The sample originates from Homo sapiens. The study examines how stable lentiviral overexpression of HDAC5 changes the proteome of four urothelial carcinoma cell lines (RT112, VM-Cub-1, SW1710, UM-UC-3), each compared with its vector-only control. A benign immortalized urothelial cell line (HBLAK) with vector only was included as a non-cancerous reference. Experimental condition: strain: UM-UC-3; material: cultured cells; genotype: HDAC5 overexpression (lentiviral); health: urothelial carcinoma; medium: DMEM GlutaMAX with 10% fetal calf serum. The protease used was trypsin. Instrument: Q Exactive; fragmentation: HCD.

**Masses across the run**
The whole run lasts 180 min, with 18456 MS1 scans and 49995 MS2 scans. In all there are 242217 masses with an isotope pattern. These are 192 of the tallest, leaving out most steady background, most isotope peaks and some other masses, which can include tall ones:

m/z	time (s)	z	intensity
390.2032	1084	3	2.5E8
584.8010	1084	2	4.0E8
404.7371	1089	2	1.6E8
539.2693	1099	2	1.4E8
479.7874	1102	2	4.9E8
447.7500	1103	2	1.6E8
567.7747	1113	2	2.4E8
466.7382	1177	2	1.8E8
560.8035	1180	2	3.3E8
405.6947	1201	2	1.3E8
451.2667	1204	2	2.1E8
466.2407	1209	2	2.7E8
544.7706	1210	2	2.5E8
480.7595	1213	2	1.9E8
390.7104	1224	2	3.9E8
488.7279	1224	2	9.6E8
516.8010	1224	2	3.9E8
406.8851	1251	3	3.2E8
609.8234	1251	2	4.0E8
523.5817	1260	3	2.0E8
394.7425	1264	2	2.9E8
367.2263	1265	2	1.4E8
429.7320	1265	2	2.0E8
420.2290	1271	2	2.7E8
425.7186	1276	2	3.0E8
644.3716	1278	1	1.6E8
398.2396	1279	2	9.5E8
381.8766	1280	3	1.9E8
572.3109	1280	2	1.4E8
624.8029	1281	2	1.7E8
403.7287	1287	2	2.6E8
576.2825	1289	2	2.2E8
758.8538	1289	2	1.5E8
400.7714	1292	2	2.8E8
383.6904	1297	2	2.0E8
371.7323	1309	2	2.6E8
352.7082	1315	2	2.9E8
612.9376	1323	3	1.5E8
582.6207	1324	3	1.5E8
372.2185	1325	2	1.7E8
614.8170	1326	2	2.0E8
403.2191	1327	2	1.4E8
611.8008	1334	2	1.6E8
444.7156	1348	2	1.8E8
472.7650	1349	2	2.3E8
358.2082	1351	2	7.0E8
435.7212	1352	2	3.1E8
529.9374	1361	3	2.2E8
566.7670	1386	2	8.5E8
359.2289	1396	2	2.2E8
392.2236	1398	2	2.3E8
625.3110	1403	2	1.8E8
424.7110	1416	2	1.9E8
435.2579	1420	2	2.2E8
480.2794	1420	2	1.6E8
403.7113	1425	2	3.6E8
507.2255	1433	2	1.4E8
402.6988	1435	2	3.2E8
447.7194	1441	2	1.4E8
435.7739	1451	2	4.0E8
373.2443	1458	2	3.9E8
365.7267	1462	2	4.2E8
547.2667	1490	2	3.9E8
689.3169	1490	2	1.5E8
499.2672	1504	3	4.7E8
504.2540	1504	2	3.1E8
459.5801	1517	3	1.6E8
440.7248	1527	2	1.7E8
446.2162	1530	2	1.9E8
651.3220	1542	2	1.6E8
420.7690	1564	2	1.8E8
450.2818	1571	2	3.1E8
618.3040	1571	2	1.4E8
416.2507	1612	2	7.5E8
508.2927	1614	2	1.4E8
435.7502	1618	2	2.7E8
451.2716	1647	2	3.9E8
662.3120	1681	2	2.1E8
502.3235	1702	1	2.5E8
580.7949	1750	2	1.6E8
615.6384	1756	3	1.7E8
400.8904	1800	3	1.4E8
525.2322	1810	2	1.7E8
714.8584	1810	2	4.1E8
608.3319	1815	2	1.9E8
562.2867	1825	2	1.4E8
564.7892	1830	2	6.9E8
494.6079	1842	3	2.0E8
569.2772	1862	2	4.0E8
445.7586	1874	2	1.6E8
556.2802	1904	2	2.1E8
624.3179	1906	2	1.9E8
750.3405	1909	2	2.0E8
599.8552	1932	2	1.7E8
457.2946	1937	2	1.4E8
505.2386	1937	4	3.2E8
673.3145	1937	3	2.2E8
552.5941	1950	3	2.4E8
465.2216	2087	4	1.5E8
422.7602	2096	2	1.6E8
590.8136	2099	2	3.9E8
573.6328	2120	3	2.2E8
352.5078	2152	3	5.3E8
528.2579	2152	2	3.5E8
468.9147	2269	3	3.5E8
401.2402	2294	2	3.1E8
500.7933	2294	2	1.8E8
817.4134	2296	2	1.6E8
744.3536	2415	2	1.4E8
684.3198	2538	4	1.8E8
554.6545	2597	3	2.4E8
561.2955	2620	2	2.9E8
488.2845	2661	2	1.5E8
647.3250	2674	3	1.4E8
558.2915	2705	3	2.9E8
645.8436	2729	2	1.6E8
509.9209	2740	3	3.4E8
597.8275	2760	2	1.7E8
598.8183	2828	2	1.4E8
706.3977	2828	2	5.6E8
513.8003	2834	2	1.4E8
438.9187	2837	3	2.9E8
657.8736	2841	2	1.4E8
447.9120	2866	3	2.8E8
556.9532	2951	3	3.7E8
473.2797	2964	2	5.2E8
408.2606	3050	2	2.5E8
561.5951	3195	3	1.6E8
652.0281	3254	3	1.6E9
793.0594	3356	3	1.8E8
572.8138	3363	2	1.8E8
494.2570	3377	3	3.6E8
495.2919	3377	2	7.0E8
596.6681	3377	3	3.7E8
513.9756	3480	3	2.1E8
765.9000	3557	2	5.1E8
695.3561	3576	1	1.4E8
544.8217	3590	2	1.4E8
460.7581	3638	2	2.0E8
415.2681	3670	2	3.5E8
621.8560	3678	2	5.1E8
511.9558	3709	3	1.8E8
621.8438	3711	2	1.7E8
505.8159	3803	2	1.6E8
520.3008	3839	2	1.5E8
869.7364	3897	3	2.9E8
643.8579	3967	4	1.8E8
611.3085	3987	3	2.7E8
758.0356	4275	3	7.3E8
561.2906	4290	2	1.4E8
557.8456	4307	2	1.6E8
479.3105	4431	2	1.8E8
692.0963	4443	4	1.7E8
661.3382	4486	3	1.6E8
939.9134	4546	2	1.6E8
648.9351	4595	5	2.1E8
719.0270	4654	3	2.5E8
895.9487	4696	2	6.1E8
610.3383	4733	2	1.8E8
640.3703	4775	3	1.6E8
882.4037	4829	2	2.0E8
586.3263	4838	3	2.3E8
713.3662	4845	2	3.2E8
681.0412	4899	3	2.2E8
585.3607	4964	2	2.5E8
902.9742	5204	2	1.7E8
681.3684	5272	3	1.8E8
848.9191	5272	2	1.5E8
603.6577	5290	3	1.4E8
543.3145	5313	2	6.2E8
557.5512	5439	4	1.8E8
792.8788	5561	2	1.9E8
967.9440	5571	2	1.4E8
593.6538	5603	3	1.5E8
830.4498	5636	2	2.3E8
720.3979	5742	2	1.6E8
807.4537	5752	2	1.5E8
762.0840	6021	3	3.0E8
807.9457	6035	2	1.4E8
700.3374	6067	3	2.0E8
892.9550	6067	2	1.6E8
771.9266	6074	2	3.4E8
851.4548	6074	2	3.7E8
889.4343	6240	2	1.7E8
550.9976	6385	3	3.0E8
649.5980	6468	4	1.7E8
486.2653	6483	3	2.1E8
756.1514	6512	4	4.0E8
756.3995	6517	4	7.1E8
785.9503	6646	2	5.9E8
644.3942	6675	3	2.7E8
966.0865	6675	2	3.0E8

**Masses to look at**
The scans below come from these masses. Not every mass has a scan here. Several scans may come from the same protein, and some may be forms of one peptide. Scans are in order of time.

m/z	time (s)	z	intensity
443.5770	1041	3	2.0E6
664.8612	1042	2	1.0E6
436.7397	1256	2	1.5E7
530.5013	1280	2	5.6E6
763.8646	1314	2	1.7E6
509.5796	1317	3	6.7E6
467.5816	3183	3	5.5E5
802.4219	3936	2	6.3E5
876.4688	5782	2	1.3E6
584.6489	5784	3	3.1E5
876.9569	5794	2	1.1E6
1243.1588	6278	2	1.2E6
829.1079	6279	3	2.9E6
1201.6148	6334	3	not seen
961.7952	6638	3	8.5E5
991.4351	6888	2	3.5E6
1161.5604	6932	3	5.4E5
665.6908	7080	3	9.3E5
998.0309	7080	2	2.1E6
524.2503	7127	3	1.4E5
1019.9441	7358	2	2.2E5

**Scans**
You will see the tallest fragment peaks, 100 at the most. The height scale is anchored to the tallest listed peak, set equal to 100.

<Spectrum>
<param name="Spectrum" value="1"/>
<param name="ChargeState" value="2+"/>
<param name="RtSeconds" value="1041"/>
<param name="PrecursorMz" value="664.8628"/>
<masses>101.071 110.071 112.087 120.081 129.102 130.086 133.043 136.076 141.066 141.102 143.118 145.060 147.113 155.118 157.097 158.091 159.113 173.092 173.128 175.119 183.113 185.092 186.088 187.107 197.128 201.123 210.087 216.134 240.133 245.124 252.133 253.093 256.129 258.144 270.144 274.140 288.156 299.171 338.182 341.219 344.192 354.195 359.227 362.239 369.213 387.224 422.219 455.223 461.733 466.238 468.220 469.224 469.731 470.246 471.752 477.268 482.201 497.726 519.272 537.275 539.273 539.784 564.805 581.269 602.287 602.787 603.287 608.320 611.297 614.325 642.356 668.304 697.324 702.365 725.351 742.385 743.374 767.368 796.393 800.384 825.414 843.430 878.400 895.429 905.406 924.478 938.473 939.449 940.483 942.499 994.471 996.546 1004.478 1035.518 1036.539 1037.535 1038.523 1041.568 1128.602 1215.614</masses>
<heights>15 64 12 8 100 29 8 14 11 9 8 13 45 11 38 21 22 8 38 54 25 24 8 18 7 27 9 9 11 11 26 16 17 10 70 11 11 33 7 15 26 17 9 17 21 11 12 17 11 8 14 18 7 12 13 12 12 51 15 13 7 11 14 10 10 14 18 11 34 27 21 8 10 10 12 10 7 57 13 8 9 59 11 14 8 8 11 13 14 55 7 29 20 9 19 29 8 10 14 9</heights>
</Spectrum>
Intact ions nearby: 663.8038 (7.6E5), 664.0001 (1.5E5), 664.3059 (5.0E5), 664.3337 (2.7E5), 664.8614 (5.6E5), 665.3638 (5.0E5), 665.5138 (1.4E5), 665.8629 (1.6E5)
Peak labels:
* 147.11 = y1 +K
* 362.24 = y3 +SK
* 477.27 = y4 +D
* 614.33 = y5 +H
* 742.39 = y6 +Q
* 843.43 = y7 +T
* 422.22 = y7++
* 942.50 = y8 +V
* 471.75 = y8++
* 1041.57 = y9 +V
* 1128.60 = y10 +S
* 564.81 = y10++
* 608.32 = y11++ +S
* 201.12 = b2 +LS
* 288.16 = b3 +S
* 387.22 = b4 +V
* 129.10 = y1-H2O
* 130.09 = y1-NH3
* 725.35 = y6-NH3
* 825.41 = y7-H2O
* 183.11 = b2-H2O
* 270.14 = b3-H2O
* 369.21 = b4-H2O
* 173.13 = a2
* 359.23 = a4
* 256.13 = internal SSV-H2O
* 274.14 = internal SSV
* 466.24 = internal VTQH
* 468.22 = internal HDSK
* 482.20 = internal TQHD
* 101.07 = Imm-Q
* 110.07 = Imm-H
ID: LSSVVTQHDSKK
Conf.: confident, 99%
Protein: Tyrosine--tRNA ligase, cytoplasmic (YARS1, P54577)

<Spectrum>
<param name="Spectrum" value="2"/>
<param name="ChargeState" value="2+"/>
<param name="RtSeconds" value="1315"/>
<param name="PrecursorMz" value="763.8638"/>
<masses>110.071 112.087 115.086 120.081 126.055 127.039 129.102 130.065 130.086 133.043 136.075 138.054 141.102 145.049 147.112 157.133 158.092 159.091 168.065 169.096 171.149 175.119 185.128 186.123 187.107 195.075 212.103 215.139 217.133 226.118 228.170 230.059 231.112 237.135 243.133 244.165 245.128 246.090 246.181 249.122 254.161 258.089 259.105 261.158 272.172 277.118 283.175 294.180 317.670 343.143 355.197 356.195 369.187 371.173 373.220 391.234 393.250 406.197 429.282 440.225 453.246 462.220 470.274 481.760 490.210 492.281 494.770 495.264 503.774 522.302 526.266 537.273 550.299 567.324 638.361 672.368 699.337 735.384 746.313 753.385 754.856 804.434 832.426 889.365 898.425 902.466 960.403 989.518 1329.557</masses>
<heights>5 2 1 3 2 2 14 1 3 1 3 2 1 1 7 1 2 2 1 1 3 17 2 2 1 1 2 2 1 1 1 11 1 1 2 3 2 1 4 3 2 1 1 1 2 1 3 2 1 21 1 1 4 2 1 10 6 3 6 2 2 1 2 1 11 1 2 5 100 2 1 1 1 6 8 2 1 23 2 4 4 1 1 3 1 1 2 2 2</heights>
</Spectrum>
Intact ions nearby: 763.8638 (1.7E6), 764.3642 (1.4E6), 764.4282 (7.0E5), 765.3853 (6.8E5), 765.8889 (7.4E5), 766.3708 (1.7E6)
Peak labels:
* 175.12 = y1 +R
* 373.22 = y3 +PT
* 470.27 = y4 +P
* 567.32 = y5 +P
* 638.36 = y6 +A
* 753.39 = y7 +D
* 503.77 = y9++ +PR
* 699.34 = y12++ +FED
* 277.12 = b2 +EF
* 889.37 = b7
* 960.40 = b8 +A
* 158.09 = y1-NH3
* 356.20 = y3-NH3
* 453.25 = y4-NH3
* 550.30 = y5-NH3
* 735.38 = y7-H2O
* 989.52 = y9-NH3
* 494.77 = y9-H2O++
* 495.26 = y9-NH3++
* 259.11 = b2-H2O
* 249.12 = a2
* 754.86 = parent-H2O++
* 141.10 = internal AP-CO
* 169.10 = internal AP
* 254.16 = internal PR
* 369.19 = internal DPR
* 440.23 = internal PRDA
* 537.27 = internal PRDAP
* 112.09 = Imm-R-NH3
* 120.08 = Imm-F
ID: EFEDPRDAPPPTR
Conf.: confident, 99%
Protein: U1 small nuclear ribonucleoprotein 70 kDa (SNRNP70, P08621)

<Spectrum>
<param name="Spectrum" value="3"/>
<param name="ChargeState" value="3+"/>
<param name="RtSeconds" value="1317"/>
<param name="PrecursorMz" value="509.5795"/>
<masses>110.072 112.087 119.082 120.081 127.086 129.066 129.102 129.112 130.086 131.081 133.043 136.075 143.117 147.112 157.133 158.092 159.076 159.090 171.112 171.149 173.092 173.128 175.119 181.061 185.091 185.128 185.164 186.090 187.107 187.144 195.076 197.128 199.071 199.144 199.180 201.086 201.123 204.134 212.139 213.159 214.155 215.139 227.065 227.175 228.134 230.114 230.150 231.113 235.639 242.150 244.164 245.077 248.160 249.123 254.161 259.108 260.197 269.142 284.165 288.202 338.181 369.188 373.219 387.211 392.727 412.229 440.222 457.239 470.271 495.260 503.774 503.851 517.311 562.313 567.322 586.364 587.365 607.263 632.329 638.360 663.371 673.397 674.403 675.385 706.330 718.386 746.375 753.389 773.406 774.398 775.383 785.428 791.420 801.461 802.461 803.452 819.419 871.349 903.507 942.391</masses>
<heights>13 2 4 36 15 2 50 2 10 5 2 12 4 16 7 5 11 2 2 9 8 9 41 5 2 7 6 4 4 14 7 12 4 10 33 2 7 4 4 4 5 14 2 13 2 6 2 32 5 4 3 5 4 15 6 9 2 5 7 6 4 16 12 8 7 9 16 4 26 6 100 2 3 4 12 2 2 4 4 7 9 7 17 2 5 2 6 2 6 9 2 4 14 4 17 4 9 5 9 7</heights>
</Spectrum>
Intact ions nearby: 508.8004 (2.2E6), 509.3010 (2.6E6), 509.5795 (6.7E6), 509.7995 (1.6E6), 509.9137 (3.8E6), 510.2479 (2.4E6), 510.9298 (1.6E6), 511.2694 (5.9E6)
The same neutral mass as scan 2, at another charge and at about the same time. Recurring here: scan 2's y1, y3, y4, y5, y6, y7 and y9++.
Peak labels:
* 175.12 = y1 +R
* 373.22 = y3 +PT
* 470.27 = y4 +P
* 235.64 = y4++
* 567.32 = y5 +P
* 284.17 = y5++
* 638.36 = y6 +A
* 753.39 = y7 +D
* 503.77 = y9++ +PR
* 158.09 = y1-NH3
* 495.26 = y9-NH3++
* 259.11 = b2-H2O
* 871.35 = b7-H2O
* 942.39 = b8-H2O
* 249.12 = a2
* 369.19 = internal DPR
* 440.22 = internal PRDA
* 112.09 = Imm-R-NH3
* 120.08 = Imm-F
* 129.11 = Imm-R
ID: EFEDPRDAPPPTR
Conf.: confident, 99%
Protein: U1 small nuclear ribonucleoprotein 70 kDa (SNRNP70, P08621)

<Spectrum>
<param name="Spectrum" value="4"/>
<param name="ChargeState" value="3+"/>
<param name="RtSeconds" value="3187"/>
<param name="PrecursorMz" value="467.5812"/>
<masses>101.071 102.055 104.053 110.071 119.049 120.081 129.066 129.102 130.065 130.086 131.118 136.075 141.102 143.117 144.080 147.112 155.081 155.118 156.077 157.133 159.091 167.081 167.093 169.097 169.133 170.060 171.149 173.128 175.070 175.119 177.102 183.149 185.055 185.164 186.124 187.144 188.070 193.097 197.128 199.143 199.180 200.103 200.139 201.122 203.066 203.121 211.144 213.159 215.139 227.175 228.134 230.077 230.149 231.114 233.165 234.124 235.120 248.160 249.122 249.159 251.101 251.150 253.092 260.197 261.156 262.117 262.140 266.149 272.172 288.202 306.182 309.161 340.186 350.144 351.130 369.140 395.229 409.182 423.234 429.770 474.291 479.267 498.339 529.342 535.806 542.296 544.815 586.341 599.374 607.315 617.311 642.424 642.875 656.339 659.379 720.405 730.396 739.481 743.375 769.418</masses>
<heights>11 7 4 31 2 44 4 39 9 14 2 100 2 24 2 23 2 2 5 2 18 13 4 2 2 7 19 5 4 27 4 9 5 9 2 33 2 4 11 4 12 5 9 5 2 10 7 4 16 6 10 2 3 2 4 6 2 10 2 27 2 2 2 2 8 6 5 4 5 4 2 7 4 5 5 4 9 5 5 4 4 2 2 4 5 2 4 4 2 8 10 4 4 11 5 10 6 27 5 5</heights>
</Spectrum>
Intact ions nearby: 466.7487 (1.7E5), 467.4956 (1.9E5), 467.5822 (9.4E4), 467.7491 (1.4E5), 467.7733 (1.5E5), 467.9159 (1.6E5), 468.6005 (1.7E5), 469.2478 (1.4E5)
Peak labels:
* 175.12 = y1 +R
* 423.23 = y3 +TF
* 617.31 = y4 +H[Carbamidomethyl]
* 309.16 = y4++
* 730.40 = y5 +I
* 479.27 = y7++ +NL
* 535.81 = y8++ +I
* 230.08 = b2 +DN
* 110.07 = Imm-H
* 120.08 = Imm-F
ID: DNTINLIH[Carbamidomethyl]TFR
Conf.: leaning, 75%
Protein: Actin-related protein 2/3 complex subunit 2 (ARPC2, O15144), if the peptide is right

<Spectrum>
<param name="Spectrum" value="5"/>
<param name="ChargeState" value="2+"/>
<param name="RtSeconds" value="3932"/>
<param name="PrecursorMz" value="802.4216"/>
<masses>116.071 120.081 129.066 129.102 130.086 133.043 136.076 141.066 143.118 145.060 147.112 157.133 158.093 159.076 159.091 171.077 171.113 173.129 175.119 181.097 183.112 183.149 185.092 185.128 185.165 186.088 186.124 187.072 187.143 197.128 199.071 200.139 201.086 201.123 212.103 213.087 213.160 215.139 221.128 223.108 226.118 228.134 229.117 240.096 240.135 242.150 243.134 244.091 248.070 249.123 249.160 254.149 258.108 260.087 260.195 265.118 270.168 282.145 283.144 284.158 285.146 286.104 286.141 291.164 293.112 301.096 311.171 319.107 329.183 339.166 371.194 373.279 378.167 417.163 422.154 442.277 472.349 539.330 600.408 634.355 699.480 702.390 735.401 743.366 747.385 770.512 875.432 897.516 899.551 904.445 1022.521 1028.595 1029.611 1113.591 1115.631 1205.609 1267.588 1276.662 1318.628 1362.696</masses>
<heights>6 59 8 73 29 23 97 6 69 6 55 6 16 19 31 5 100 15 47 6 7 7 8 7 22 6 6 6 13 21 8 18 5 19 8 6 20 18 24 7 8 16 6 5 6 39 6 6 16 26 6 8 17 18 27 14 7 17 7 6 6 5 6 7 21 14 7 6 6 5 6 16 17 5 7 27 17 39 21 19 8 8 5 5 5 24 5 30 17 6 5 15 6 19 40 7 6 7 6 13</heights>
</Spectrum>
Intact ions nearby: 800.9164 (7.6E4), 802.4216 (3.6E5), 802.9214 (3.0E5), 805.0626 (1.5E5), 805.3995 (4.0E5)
Peak labels:
* 147.11 = y1 +K
* 260.20 = y2 +L
* 373.28 = y3 +L
* 472.35 = y4 +V
* 600.41 = y5 +Q
* 699.48 = y6 +V
* 770.51 = y7 +A
* 899.55 = y8 +E
* 1028.60 = y9 +E
* 1115.63 = y10 +S
* 1362.70 = y12 +SC[Carbamidomethyl]
* 171.11 = b2 +AV
* 242.15 = b3 +A
* 329.18 = b4 +S
* 129.10 = y1-H2O
* 130.09 = y1-NH3
* 311.17 = b4-H2O
* 143.12 = a2
* 301.10 = internal ASC[Carbamidomethyl]-H2O
* 319.11 = internal ASC[Carbamidomethyl]
* 417.16 = internal SEEA
* 133.04 = Imm-C(cam)
ID: AVASC[Carbamidomethyl]SEEAVQVLLK
Conf.: confident, 99%
Protein: Serine/threonine-protein phosphatase 6 regulatory ankyrin repeat subunit A (ANKRD28, O15084)

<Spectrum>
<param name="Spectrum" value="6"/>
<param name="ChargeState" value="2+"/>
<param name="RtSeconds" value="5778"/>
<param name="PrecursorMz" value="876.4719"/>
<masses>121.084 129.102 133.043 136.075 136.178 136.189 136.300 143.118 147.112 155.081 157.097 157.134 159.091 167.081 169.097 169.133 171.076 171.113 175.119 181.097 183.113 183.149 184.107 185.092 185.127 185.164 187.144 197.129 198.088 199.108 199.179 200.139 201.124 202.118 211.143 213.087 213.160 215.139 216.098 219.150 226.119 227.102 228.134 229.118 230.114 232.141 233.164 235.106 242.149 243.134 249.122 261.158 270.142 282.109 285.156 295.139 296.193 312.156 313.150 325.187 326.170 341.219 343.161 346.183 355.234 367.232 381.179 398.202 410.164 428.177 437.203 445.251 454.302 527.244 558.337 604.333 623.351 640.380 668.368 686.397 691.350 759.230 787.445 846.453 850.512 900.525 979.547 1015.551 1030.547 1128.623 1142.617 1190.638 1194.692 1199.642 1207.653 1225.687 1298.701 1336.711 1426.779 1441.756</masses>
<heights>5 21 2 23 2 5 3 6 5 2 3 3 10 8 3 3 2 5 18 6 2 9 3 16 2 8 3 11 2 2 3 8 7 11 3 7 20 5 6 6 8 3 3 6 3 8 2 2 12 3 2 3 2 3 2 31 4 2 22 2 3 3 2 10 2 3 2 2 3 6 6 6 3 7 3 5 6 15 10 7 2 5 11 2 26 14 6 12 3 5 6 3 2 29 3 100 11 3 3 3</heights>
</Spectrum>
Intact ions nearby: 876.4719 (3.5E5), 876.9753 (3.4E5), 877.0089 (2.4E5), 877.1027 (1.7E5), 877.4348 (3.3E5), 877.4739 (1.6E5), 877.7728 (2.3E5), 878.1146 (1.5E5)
Peak labels:
* 175.12 = y1 +R
* 232.14 = y2 +G
* 346.18 = y3 +N
* 445.25 = y4 +V
* 558.34 = y5 +L
* 686.40 = y6 +Q
* 787.45 = y7 +T
* 900.53 = y8 +L
* 1015.55 = y9 +D
* 1225.69 = y11 +PI
* 312.16 = b3 +VDP
* 527.24 = b5 +SQ
* 1336.71 = y12-NH3
* 668.37 = y12-H2O++
* 381.18 = b4-H2O
* 295.14 = internal PSQ-H2O
* 313.15 = internal PSQ
* 326.17 = internal PID
* 341.22 = internal QLV
* 428.18 = internal DPSQ
ID: VDPSQPIDLTQLVNGR
Conf.: confident, 99%
Protein: Large ribosomal subunit protein uL15m (MRPL15, Q9P015)

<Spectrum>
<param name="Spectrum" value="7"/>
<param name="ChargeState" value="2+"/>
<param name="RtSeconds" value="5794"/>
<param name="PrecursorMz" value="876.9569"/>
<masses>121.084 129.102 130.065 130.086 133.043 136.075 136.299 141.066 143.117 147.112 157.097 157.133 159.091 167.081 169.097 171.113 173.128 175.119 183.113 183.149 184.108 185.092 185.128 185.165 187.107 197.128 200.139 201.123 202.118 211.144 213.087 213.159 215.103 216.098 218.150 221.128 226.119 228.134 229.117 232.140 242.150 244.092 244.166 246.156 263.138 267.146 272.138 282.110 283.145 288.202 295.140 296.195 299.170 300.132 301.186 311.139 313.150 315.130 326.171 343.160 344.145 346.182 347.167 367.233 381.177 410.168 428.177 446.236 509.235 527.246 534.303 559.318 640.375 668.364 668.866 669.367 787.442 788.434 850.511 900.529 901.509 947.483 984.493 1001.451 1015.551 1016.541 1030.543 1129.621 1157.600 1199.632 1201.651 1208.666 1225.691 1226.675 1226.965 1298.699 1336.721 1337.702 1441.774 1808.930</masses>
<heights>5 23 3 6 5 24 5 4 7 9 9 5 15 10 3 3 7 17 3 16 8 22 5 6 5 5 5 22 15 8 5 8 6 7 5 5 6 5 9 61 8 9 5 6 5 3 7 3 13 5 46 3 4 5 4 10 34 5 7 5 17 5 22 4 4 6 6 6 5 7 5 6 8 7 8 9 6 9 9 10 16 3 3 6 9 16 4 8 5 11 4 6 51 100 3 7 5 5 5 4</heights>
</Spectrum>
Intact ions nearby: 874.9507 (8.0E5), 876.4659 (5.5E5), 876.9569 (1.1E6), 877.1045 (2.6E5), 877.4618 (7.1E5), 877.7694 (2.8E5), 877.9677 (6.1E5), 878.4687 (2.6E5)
Compared with scan 6, this peptide measures about 0.97 Da heavier. Recurring here: that scan's b5, y1 and y2. Shifted by that mass: that scan's y5 to 559.32, y8 to 901.51, y9 to 1016.54, y11 to 1226.68.
Peak labels:
* 175.12 = y1 +R
* 232.14 = y2 +G
* 347.17 = y3 +N[Deamidated]
* 446.24 = y4 +V
* 559.32 = y5 +L
* 788.43 = y7 +TQ
* 901.51 = y8 +L
* 1016.54 = y9 +D
* 1129.62 = y10 +I
* 1226.68 = y11 +P
* 1441.77 = y13 +SQ
* 215.10 = b2 +VD
* 527.25 = b5 +PSQ
* 1208.67 = y11-H2O
* 1336.72 = y12-H2O
* 1337.70 = y12-NH3
* 668.87 = y12-H2O++
* 381.18 = b4-H2O
* 509.24 = b5-H2O
* 947.48 = b9-H2O
* 187.11 = a2
* 295.14 = internal PSQ-H2O
* 313.15 = internal PSQ
* 326.17 = internal PID
* 428.18 = internal DPSQ
* 668.36 = internal PIDLTQ
* 669.37 = y12-H2O++ M+1
ID: VDPSQPIDLTQLVN[Deamidated]GR
Conf.: confident, 99%
Protein: Large ribosomal subunit protein uL15m (MRPL15, Q9P015)

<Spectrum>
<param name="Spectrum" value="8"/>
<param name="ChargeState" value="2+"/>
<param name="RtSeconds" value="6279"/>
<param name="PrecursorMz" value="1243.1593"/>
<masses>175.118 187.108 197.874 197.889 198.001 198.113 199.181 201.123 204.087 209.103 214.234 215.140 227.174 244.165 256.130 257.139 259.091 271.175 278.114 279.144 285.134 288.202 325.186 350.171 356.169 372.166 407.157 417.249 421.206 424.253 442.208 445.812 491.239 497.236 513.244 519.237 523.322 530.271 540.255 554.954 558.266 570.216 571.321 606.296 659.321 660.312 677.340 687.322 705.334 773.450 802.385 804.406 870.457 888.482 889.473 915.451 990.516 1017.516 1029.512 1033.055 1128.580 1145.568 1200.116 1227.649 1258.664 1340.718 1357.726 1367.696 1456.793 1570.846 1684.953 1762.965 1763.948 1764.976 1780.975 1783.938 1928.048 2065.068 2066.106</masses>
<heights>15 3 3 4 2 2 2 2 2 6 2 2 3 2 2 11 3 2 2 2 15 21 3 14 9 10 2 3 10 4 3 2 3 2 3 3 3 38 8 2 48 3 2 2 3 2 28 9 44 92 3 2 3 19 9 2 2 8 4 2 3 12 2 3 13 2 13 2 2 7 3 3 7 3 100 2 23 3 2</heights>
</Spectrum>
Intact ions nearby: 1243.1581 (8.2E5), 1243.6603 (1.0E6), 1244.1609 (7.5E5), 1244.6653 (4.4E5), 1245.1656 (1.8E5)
Peak labels:
* 175.12 = y1 +R
* 288.20 = y2 +I
* 417.25 = y3 +E
* 773.45 = y7
* 888.48 = y8 +N[Deamidated]
* 1017.52 = y9 +E
* 1145.57 = y10 +Q
* 1258.66 = y11 +I
* 1357.73 = y12 +V
* 1456.79 = y13 +V
* 1570.85 = y14 +N
* 1780.98 = y16 +PI
* 1928.05 = y17 +F
* 1033.06 = y18++ +H
* 187.11 = b2 +SV
* 350.17 = b3 +Y
* 421.21 = b4 +A
* 558.27 = b5 +H
* 705.33 = b6 +F
* 802.39 = b7 +P
* 1029.51 = b9 +IN
* 1128.58 = b10 +V
* 1227.65 = b11 +V
* 1340.72 = b12 +I
* 271.18 = y2-NH3
* 870.46 = y8-H2O
* 1762.97 = y16-H2O
* 1763.95 = y16-NH3
* 540.26 = b5-H2O
* 687.32 = b6-H2O
* 530.27 = a5
* 677.34 = a6
* 201.12 = internal SL
* 209.10 = internal AH
* 257.14 = internal HF-CO
* 285.13 = internal HF
* 325.19 = internal PIN
* 356.17 = internal AHF
* 372.17 = internal YAH
* 424.25 = internal PINV
* 519.24 = internal YAHF
* 523.32 = internal PINVV
ID: SVYAHFPINVVIQEN[Deamidated]GSLVEIR
Conf.: confident, 99%
Protein: Large ribosomal subunit protein uL6 (RPL9, P32969)

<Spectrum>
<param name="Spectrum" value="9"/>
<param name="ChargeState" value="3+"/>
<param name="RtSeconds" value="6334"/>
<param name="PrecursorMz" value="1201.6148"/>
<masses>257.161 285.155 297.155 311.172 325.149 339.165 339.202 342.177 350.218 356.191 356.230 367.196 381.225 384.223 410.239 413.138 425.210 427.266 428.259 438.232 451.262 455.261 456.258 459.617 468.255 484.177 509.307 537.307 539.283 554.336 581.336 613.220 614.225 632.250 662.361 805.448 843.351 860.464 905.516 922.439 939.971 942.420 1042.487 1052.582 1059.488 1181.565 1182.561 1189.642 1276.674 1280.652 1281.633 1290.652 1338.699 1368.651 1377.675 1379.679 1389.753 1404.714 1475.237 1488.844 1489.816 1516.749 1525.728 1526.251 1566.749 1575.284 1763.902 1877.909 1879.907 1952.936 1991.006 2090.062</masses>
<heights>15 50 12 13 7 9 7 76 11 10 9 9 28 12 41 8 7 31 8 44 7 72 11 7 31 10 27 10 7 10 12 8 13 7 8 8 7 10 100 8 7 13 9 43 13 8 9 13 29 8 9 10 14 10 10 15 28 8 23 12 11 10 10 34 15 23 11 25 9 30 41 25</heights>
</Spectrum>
Peak labels:
* 381.23 = y3 +HPK
* 468.26 = y4 +S
* 581.34 = y5 +L
* 905.52 = y8 +PNL
* 1052.58 = y9 +F
* 1189.64 = y10 +H
* 1276.67 = y11 +S
* 1389.75 = y12 +L
* 1488.84 = y13 +V
* 1763.90 = y15 +C[Carbamidomethyl]D
* 1877.91 = y16 +N
* 1991.01 = y17 +L
* 2090.06 = y18 +V
* 342.18 = b4
* 455.26 = b5 +I
* 554.34 = b6 +V
* 339.20 = y6-NH3++
* 1516.75 = y27-NH3++
* 325.15 = b4-NH3
* 438.23 = b5-NH3
* 537.31 = b6-NH3
* 427.27 = a5
* 285.16 = internal GNI
* 384.22 = internal VGNI
* 451.26 = internal LLSH
* 662.36 = internal PNLLSH
ID: AVGNIVTGTDEQTQVVLNC[Carbamidomethyl]DVLSHFPNLLSHPK
Conf.: confident, 99%
Protein: Importin subunit alpha-4 (KPNA3, O00505)

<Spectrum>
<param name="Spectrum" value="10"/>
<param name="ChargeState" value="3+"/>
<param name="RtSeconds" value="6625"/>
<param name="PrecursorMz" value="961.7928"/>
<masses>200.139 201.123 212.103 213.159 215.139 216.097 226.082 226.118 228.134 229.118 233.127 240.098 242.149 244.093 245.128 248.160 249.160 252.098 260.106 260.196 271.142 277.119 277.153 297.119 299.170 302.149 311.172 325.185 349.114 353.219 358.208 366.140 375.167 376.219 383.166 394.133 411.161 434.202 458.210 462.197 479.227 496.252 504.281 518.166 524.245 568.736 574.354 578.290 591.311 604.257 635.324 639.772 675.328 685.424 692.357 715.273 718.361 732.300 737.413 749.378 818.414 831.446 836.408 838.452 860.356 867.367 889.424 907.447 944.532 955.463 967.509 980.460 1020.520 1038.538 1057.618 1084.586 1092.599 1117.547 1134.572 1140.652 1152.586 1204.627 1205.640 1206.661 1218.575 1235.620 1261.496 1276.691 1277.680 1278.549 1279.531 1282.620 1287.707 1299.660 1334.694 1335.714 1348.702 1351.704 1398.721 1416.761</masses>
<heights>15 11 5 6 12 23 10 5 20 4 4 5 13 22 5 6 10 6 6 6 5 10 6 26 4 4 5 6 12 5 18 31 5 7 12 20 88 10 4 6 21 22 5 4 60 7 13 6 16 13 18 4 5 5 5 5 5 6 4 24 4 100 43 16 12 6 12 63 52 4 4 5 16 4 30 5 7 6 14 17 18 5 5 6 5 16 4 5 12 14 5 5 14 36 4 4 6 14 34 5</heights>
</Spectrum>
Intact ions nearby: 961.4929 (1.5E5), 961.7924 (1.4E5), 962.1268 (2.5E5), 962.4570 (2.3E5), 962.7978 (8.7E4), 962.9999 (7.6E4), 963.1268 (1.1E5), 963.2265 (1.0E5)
Peak labels:
* 248.16 = y2 +TK
* 376.22 = y3 +Q
* 504.28 = y4 +Q
* 591.31 = y5 +S
* 692.36 = y6 +T
* 749.38 = y7 +G
* 836.41 = y8 +S
* 907.45 = y9 +A
* 1134.57 = y11 +NI
* 1235.62 = y12 +T
* 1348.70 = y13 +L
* 244.09 = b2 +NE
* 518.17 = b4 +NC[Carbamidomethyl]
* 732.30 = b6 +TL
* 860.36 = b7 +Q
* 1278.55 = b11
* 358.21 = y3-H2O
* 675.33 = y6-NH3
* 1117.55 = y11-NH3
* 226.08 = b2-H2O
* 715.27 = b6-NH3
* 216.10 = a2
* 299.17 = internal NIA
* 375.17 = internal C[Carbamidomethyl]TL
ID: NENC[Carbamidomethyl]TLQFEAAWALTNIASGTSQQTK
Conf.: confident, 99%
Protein: Importin subunit alpha-7 (KPNA6, O60684)

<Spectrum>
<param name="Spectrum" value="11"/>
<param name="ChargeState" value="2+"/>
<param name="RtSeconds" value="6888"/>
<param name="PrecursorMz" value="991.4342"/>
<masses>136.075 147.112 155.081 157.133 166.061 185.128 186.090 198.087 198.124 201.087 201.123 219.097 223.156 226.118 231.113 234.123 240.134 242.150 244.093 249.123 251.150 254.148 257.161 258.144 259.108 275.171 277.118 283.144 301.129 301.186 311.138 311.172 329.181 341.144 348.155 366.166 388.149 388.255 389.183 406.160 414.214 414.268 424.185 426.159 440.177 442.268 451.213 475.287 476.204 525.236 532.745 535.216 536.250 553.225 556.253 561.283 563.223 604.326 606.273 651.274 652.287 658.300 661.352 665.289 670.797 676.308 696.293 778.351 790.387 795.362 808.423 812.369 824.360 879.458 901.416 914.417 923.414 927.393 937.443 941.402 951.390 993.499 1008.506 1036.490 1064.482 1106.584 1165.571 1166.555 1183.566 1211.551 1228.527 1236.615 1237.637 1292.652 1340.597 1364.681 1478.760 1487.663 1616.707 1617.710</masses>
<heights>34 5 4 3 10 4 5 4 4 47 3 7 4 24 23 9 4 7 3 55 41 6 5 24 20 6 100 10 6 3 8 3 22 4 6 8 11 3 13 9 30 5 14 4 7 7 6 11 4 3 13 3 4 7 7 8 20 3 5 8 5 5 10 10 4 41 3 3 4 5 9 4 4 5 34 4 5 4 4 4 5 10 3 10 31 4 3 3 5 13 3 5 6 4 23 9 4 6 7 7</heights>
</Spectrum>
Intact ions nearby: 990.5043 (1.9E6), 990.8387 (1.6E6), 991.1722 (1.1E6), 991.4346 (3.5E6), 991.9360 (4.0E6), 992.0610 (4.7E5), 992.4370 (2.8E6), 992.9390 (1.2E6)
Peak labels:
* 219.10 = y2 +EA
* 366.17 = y3 +F
* 251.15 = b2 +IH
* 414.21 = b3 +Y
* 561.28 = b4 +F
* 676.31 = b5 +D
* 901.42 = b7 +PQ
* 451.21 = b7++
* 1064.48 = b8 +Y
* 532.75 = b8++
* 1211.55 = b9 +F
* 606.27 = b9++
* 1340.60 = b10 +E
* 670.80 = b10++
* 1487.66 = b11 +F
* 1616.71 = b12 +E
* 201.09 = y2-H2O
* 348.16 = y3-H2O
* 658.30 = b5-H2O
* 223.16 = a2
* 1036.49 = a8
* 341.14 = internal DPQ
* 388.15 = internal EFE-H2O
* 389.18 = internal PQY
* 406.16 = internal EFE
* 424.19 = internal FEF
* 536.25 = internal PQYF
* 553.23 = internal FEFE
* 563.22 = internal HYFD
* 665.29 = internal PQYFE
* 136.08 = Imm-Y
* 1617.71 = b12 M+1
ID: IHYFDPQYFEFEFEA
Conf.: confident, 99%
Protein: Eukaryotic translation initiation factor 3 subunit I (EIF3I, Q13347)

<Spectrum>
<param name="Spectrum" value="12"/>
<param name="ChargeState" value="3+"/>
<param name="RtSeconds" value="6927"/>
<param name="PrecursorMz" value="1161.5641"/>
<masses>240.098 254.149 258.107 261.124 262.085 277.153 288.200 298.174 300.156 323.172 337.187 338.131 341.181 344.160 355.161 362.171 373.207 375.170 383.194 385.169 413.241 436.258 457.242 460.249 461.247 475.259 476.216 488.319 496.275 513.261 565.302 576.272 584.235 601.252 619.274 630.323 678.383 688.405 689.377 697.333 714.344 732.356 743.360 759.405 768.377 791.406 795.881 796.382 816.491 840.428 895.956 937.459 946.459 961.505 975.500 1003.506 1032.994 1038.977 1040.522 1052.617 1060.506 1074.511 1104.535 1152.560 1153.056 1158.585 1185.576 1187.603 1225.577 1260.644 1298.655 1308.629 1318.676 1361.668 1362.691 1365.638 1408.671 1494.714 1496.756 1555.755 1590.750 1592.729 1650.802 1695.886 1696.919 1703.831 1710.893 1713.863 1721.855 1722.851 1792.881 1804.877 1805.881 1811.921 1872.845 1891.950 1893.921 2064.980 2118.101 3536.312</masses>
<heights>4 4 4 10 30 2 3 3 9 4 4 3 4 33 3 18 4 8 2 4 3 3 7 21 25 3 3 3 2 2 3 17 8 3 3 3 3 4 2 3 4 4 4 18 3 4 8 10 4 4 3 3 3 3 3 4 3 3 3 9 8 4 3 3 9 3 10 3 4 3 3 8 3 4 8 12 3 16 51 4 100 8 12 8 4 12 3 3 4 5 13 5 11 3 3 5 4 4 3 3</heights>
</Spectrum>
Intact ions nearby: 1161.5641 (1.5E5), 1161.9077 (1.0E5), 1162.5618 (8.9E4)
Peak labels:
* 461.25 = y4
* 576.27 = y5 +N[Deamidated]
* 791.41 = y7 +SK
* 961.51 = y9 +GI
* 1494.71 = y14
* 1650.80 = y16 +GV
* 1721.86 = y17 +A
* 1792.88 = y18 +A
* 1891.95 = y19 +V
* 2118.10 = y21 +LI
* 262.09 = b2 +NM[Oxidation]
* 375.17 = b3 +I
* 476.22 = b4 +T
* 1703.83 = y17-H2O
* 240.10 = internal EAG-H2O
* 258.11 = internal EAG
* 362.17 = internal M[Oxidation]IT
* 373.21 = internal ITGT
* 1722.85 = y17 M+1
ID: NM[Oxidation]ITGTSQADC[Carbamidomethyl]AVLIVAAGVGEFEAGISKN[Deamidated]GQTR
Conf.: fairly confident, 90%
Protein: Elongation factor 1-alpha 1 (EEF1A1, P68104) (or a close relative)

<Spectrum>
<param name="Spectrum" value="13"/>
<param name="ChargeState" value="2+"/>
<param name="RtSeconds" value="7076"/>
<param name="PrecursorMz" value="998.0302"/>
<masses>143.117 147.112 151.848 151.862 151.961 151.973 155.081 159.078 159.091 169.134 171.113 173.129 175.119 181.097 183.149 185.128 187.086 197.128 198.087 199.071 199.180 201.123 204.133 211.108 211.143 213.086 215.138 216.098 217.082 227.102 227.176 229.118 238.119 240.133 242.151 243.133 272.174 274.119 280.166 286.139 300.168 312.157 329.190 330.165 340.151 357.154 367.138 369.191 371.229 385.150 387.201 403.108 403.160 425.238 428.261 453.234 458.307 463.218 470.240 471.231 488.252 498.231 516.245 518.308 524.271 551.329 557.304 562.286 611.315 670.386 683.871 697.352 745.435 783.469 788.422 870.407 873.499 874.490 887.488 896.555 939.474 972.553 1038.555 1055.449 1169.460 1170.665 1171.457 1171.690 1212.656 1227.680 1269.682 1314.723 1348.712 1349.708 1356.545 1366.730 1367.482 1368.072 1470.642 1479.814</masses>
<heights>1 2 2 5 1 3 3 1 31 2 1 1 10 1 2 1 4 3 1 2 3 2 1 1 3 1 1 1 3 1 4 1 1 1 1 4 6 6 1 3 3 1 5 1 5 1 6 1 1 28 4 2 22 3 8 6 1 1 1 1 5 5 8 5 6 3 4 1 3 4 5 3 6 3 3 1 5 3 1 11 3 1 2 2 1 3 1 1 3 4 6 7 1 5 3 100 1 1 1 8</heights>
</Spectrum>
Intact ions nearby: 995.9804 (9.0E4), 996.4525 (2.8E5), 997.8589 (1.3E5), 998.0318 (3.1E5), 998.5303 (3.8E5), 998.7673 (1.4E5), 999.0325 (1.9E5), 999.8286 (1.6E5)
Peak labels:
* 175.12 = y1 +R
* 272.17 = y2 +P
* 329.19 = y3 +G
* 428.26 = y4 +V
* 557.30 = y5 +E
* 670.39 = y6 +L
* 783.47 = y7 +L
* 896.56 = y8 +L
* 1212.66 = y11 +SND
* 1269.68 = y12 +G
* 1366.73 = y13 +P
* 683.87 = y13++
* 1479.81 = y14 +L
* 217.08 = b2 +ES
* 403.16 = b3 +W
* 516.25 = b4 +L
* 1348.71 = y13-H2O
* 1349.71 = y13-NH3
* 199.07 = b2-H2O
* 385.15 = b3-H2O
* 498.23 = b4-H2O
* 611.32 = b5-H2O
* 488.25 = a4
* 155.08 = internal PG
* 183.15 = internal LP-CO
* 199.18 = internal LL-CO
* 201.12 = internal DL-CO
* 211.14 = internal LP
* 215.14 = internal LE-CO
* 227.18 = internal LL
* 229.12 = internal DL
* 243.13 = internal LE
* 274.12 = internal SW
* 286.14 = internal EVG
* 300.17 = internal WL
* 369.19 = internal SWL-H2O
* 387.20 = internal SWL
* 159.09 = Imm-W
ID: ESWLLPGSNDLLLEVGPR
Conf.: confident, 99%
Protein: Phosphoribosylformylglycinamidine synthase (PFAS, O15067)

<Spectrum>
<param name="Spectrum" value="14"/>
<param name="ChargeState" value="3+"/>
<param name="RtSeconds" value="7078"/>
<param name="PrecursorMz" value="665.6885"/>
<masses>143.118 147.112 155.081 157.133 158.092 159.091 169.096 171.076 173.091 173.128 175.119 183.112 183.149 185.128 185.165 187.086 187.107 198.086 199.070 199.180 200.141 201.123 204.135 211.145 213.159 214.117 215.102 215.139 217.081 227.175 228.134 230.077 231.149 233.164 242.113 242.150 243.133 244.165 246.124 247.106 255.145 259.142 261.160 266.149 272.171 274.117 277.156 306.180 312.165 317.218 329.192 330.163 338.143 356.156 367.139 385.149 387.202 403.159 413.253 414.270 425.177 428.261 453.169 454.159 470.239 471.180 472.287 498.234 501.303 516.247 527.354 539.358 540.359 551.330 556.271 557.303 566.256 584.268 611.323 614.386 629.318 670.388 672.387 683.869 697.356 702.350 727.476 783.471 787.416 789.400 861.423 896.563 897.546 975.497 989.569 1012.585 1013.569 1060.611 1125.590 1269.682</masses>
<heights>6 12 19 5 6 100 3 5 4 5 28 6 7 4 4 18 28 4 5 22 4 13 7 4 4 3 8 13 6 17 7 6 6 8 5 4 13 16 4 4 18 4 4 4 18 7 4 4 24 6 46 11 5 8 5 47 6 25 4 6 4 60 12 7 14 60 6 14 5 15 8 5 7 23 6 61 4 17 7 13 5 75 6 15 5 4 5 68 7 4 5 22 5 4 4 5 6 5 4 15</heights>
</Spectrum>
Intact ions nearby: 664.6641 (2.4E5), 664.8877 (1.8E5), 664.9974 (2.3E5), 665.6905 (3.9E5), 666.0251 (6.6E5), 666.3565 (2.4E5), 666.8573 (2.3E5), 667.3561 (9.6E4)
The same neutral mass as scan 13, in a different charge state and at about the same time. The peaks in common include that scan's y3, y4, y5, y6, y7, y8, y12 and y13++.
Peak labels:
* 175.12 = y1 +R
* 272.17 = y2 +P
* 329.19 = y3 +G
* 428.26 = y4 +V
* 557.30 = y5 +E
* 670.39 = y6 +L
* 783.47 = y7 +L
* 896.56 = y8 +L
* 1269.68 = y12
* 683.87 = y13++ +P
* 217.08 = b2 +ES
* 403.16 = b3 +W
* 516.25 = b4 +L
* 158.09 = y1-NH3
* 255.15 = y2-NH3
* 312.17 = y3-NH3
* 199.07 = b2-H2O
* 385.15 = b3-H2O
* 498.23 = b4-H2O
* 611.32 = b5-H2O
* 155.08 = internal PG
* 183.15 = internal LP-CO
* 199.18 = internal LL-CO
* 211.15 = internal LP
* 215.14 = internal LE-CO
* 227.18 = internal LL
* 230.08 = internal ND
* 242.11 = internal PGS
* 243.13 = internal LE
* 246.12 = internal SW-CO
* 274.12 = internal SW
* 356.16 = internal PGSN
* 387.20 = internal SWL
* 413.25 = internal WLL
* 471.18 = internal PGSND
* 584.27 = internal PGSNDL
* 159.09 = Imm-W
ID: ESWLLPGSNDLLLEVGPR
Conf.: confident, 99%
Protein: Phosphoribosylformylglycinamidine synthase (PFAS, O15067)

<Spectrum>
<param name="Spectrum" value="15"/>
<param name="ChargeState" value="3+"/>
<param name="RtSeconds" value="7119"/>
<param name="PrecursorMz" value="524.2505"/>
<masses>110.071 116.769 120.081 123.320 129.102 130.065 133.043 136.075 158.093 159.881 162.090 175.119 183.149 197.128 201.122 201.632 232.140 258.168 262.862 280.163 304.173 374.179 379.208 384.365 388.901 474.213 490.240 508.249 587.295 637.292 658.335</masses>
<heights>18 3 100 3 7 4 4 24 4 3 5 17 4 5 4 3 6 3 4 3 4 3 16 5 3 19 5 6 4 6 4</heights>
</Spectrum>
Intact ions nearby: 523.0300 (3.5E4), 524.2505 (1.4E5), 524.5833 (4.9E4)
Peak labels:
* 175.12 = y1 +R
* 232.14 = y2 +G
* 379.21 = y3 +F
* 508.25 = y4 +E
* 637.29 = y5 +E
* 474.21 = b3 +[Acetyl]-FFH
* 587.30 = b4 +L
* 658.34 = b5 +A
* 158.09 = y1-NH3
* 490.24 = y4-H2O
* 162.09 = a1
* 110.07 = Imm-H
* 120.08 = Imm-F
ID: [Acetyl]-FFHLAFEEEFGR
Conf.: fairly confident, 85%
Protein: Eukaryotic translation initiation factor 3 subunit I (EIF3I, Q13347)

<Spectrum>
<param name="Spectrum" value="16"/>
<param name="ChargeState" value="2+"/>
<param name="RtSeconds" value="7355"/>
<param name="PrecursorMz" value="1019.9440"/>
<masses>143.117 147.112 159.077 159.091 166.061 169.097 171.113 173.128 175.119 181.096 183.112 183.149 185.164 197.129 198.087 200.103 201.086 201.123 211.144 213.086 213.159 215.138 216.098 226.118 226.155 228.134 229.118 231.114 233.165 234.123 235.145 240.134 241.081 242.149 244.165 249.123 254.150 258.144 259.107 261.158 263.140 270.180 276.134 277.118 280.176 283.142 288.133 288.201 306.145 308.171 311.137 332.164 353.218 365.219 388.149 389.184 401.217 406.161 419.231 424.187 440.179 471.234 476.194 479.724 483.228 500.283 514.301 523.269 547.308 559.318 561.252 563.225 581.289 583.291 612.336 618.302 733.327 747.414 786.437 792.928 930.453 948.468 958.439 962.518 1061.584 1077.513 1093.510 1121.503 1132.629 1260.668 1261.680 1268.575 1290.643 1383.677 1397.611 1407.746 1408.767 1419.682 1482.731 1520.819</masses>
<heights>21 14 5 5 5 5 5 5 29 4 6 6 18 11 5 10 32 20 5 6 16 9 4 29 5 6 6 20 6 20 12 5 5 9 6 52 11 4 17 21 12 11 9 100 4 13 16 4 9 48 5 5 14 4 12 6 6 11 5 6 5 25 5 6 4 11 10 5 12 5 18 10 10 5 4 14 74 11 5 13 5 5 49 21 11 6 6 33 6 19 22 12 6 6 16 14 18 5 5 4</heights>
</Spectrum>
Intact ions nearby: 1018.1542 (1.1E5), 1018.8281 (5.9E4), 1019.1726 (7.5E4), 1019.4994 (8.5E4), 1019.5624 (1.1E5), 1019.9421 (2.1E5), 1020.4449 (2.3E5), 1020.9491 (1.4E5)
Compared with scan 11, this peptide measures about 57.02 Da heavier. Shifted by that mass: that scan's b2 to 308.17, b3 to 471.23, b4 to 618.30, b5 to 733.33, b7 to 958.44.
Peak labels:
* 171.11 = b1 +[Carbamidomethyl]-I
* 308.17 = b2 +H
* 471.23 = b3 +Y
* 618.30 = b4 +F
* 733.33 = b5 +D
* 958.44 = b7 +PQ
* 479.72 = b7++
* 1121.50 = b8 +Y
* 561.25 = b8++
* 1268.58 = b9 +F
* 1397.61 = b10 +E
* 201.09 = y2-H2O
* 143.12 = a1
* 280.18 = a2
* 1093.51 = a8
* 388.15 = internal EFE-H2O
* 389.18 = internal PQY
* 406.16 = internal EFE
* 424.19 = internal FEF
* 440.18 = internal YFE
* 563.23 = internal HYFD
ID: [Carbamidomethyl]-IHYFDPQYFEFEFEA
Conf.: fairly confident, 90%
Protein: Eukaryotic translation initiation factor 3 subunit I (EIF3I, Q13347)

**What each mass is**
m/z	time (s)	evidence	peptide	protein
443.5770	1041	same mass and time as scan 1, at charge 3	LSSVVTQHDSKK	YARS1
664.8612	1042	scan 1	LSSVVTQHDSKK	YARS1
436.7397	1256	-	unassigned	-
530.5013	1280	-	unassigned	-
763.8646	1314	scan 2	EFEDPRDAPPPTR	SNRNP70
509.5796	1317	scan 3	EFEDPRDAPPPTR	SNRNP70
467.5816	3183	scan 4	DNTINLIH[Carbamidomethyl]TFR (uncertain)	ARPC2, if the peptide is right
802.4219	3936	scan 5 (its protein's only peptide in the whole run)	AVASC[Carbamidomethyl]SEEAVQVLLK	ANKRD28 (rests on one peptide)
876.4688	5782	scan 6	VDPSQPIDLTQLVNGR	MRPL15
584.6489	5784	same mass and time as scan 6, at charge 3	VDPSQPIDLTQLVNGR	MRPL15
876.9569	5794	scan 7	VDPSQPIDLTQLVN[Deamidated]GR	MRPL15
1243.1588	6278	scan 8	SVYAHFPINVVIQEN[Deamidated]GSLVEIR	RPL9
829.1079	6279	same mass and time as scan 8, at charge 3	SVYAHFPINVVIQEN[Deamidated]GSLVEIR	RPL9
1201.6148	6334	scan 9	AVGNIVTGTDEQTQVVLNC[Carbamidomethyl]DVLSHFPNLLSHPK	KPNA3
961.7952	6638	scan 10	NENC[Carbamidomethyl]TLQFEAAWALTNIASGTSQQTK	KPNA6
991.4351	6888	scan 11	IHYFDPQYFEFEFEA	EIF3I
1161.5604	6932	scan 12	NM[Oxidation]ITGTSQADC[Carbamidomethyl]AVLIVAAGVGEFEAGISKN[Deamidated]GQTR	EEF1A1 (or a close relative)
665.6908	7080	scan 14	ESWLLPGSNDLLLEVGPR	PFAS
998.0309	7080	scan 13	ESWLLPGSNDLLLEVGPR	PFAS
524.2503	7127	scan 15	[Acetyl]-FFHLAFEEEFGR	EIF3I
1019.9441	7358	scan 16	[Carbamidomethyl]-IHYFDPQYFEFEFEA	EIF3I

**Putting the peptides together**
- Scans 11, 15 and 16: 2 peptides of Eukaryotic translation initiation factor 3 subunit I (EIF3I, Q13347). These scans cover residues 269-280 and 311-325 of its 325 residues.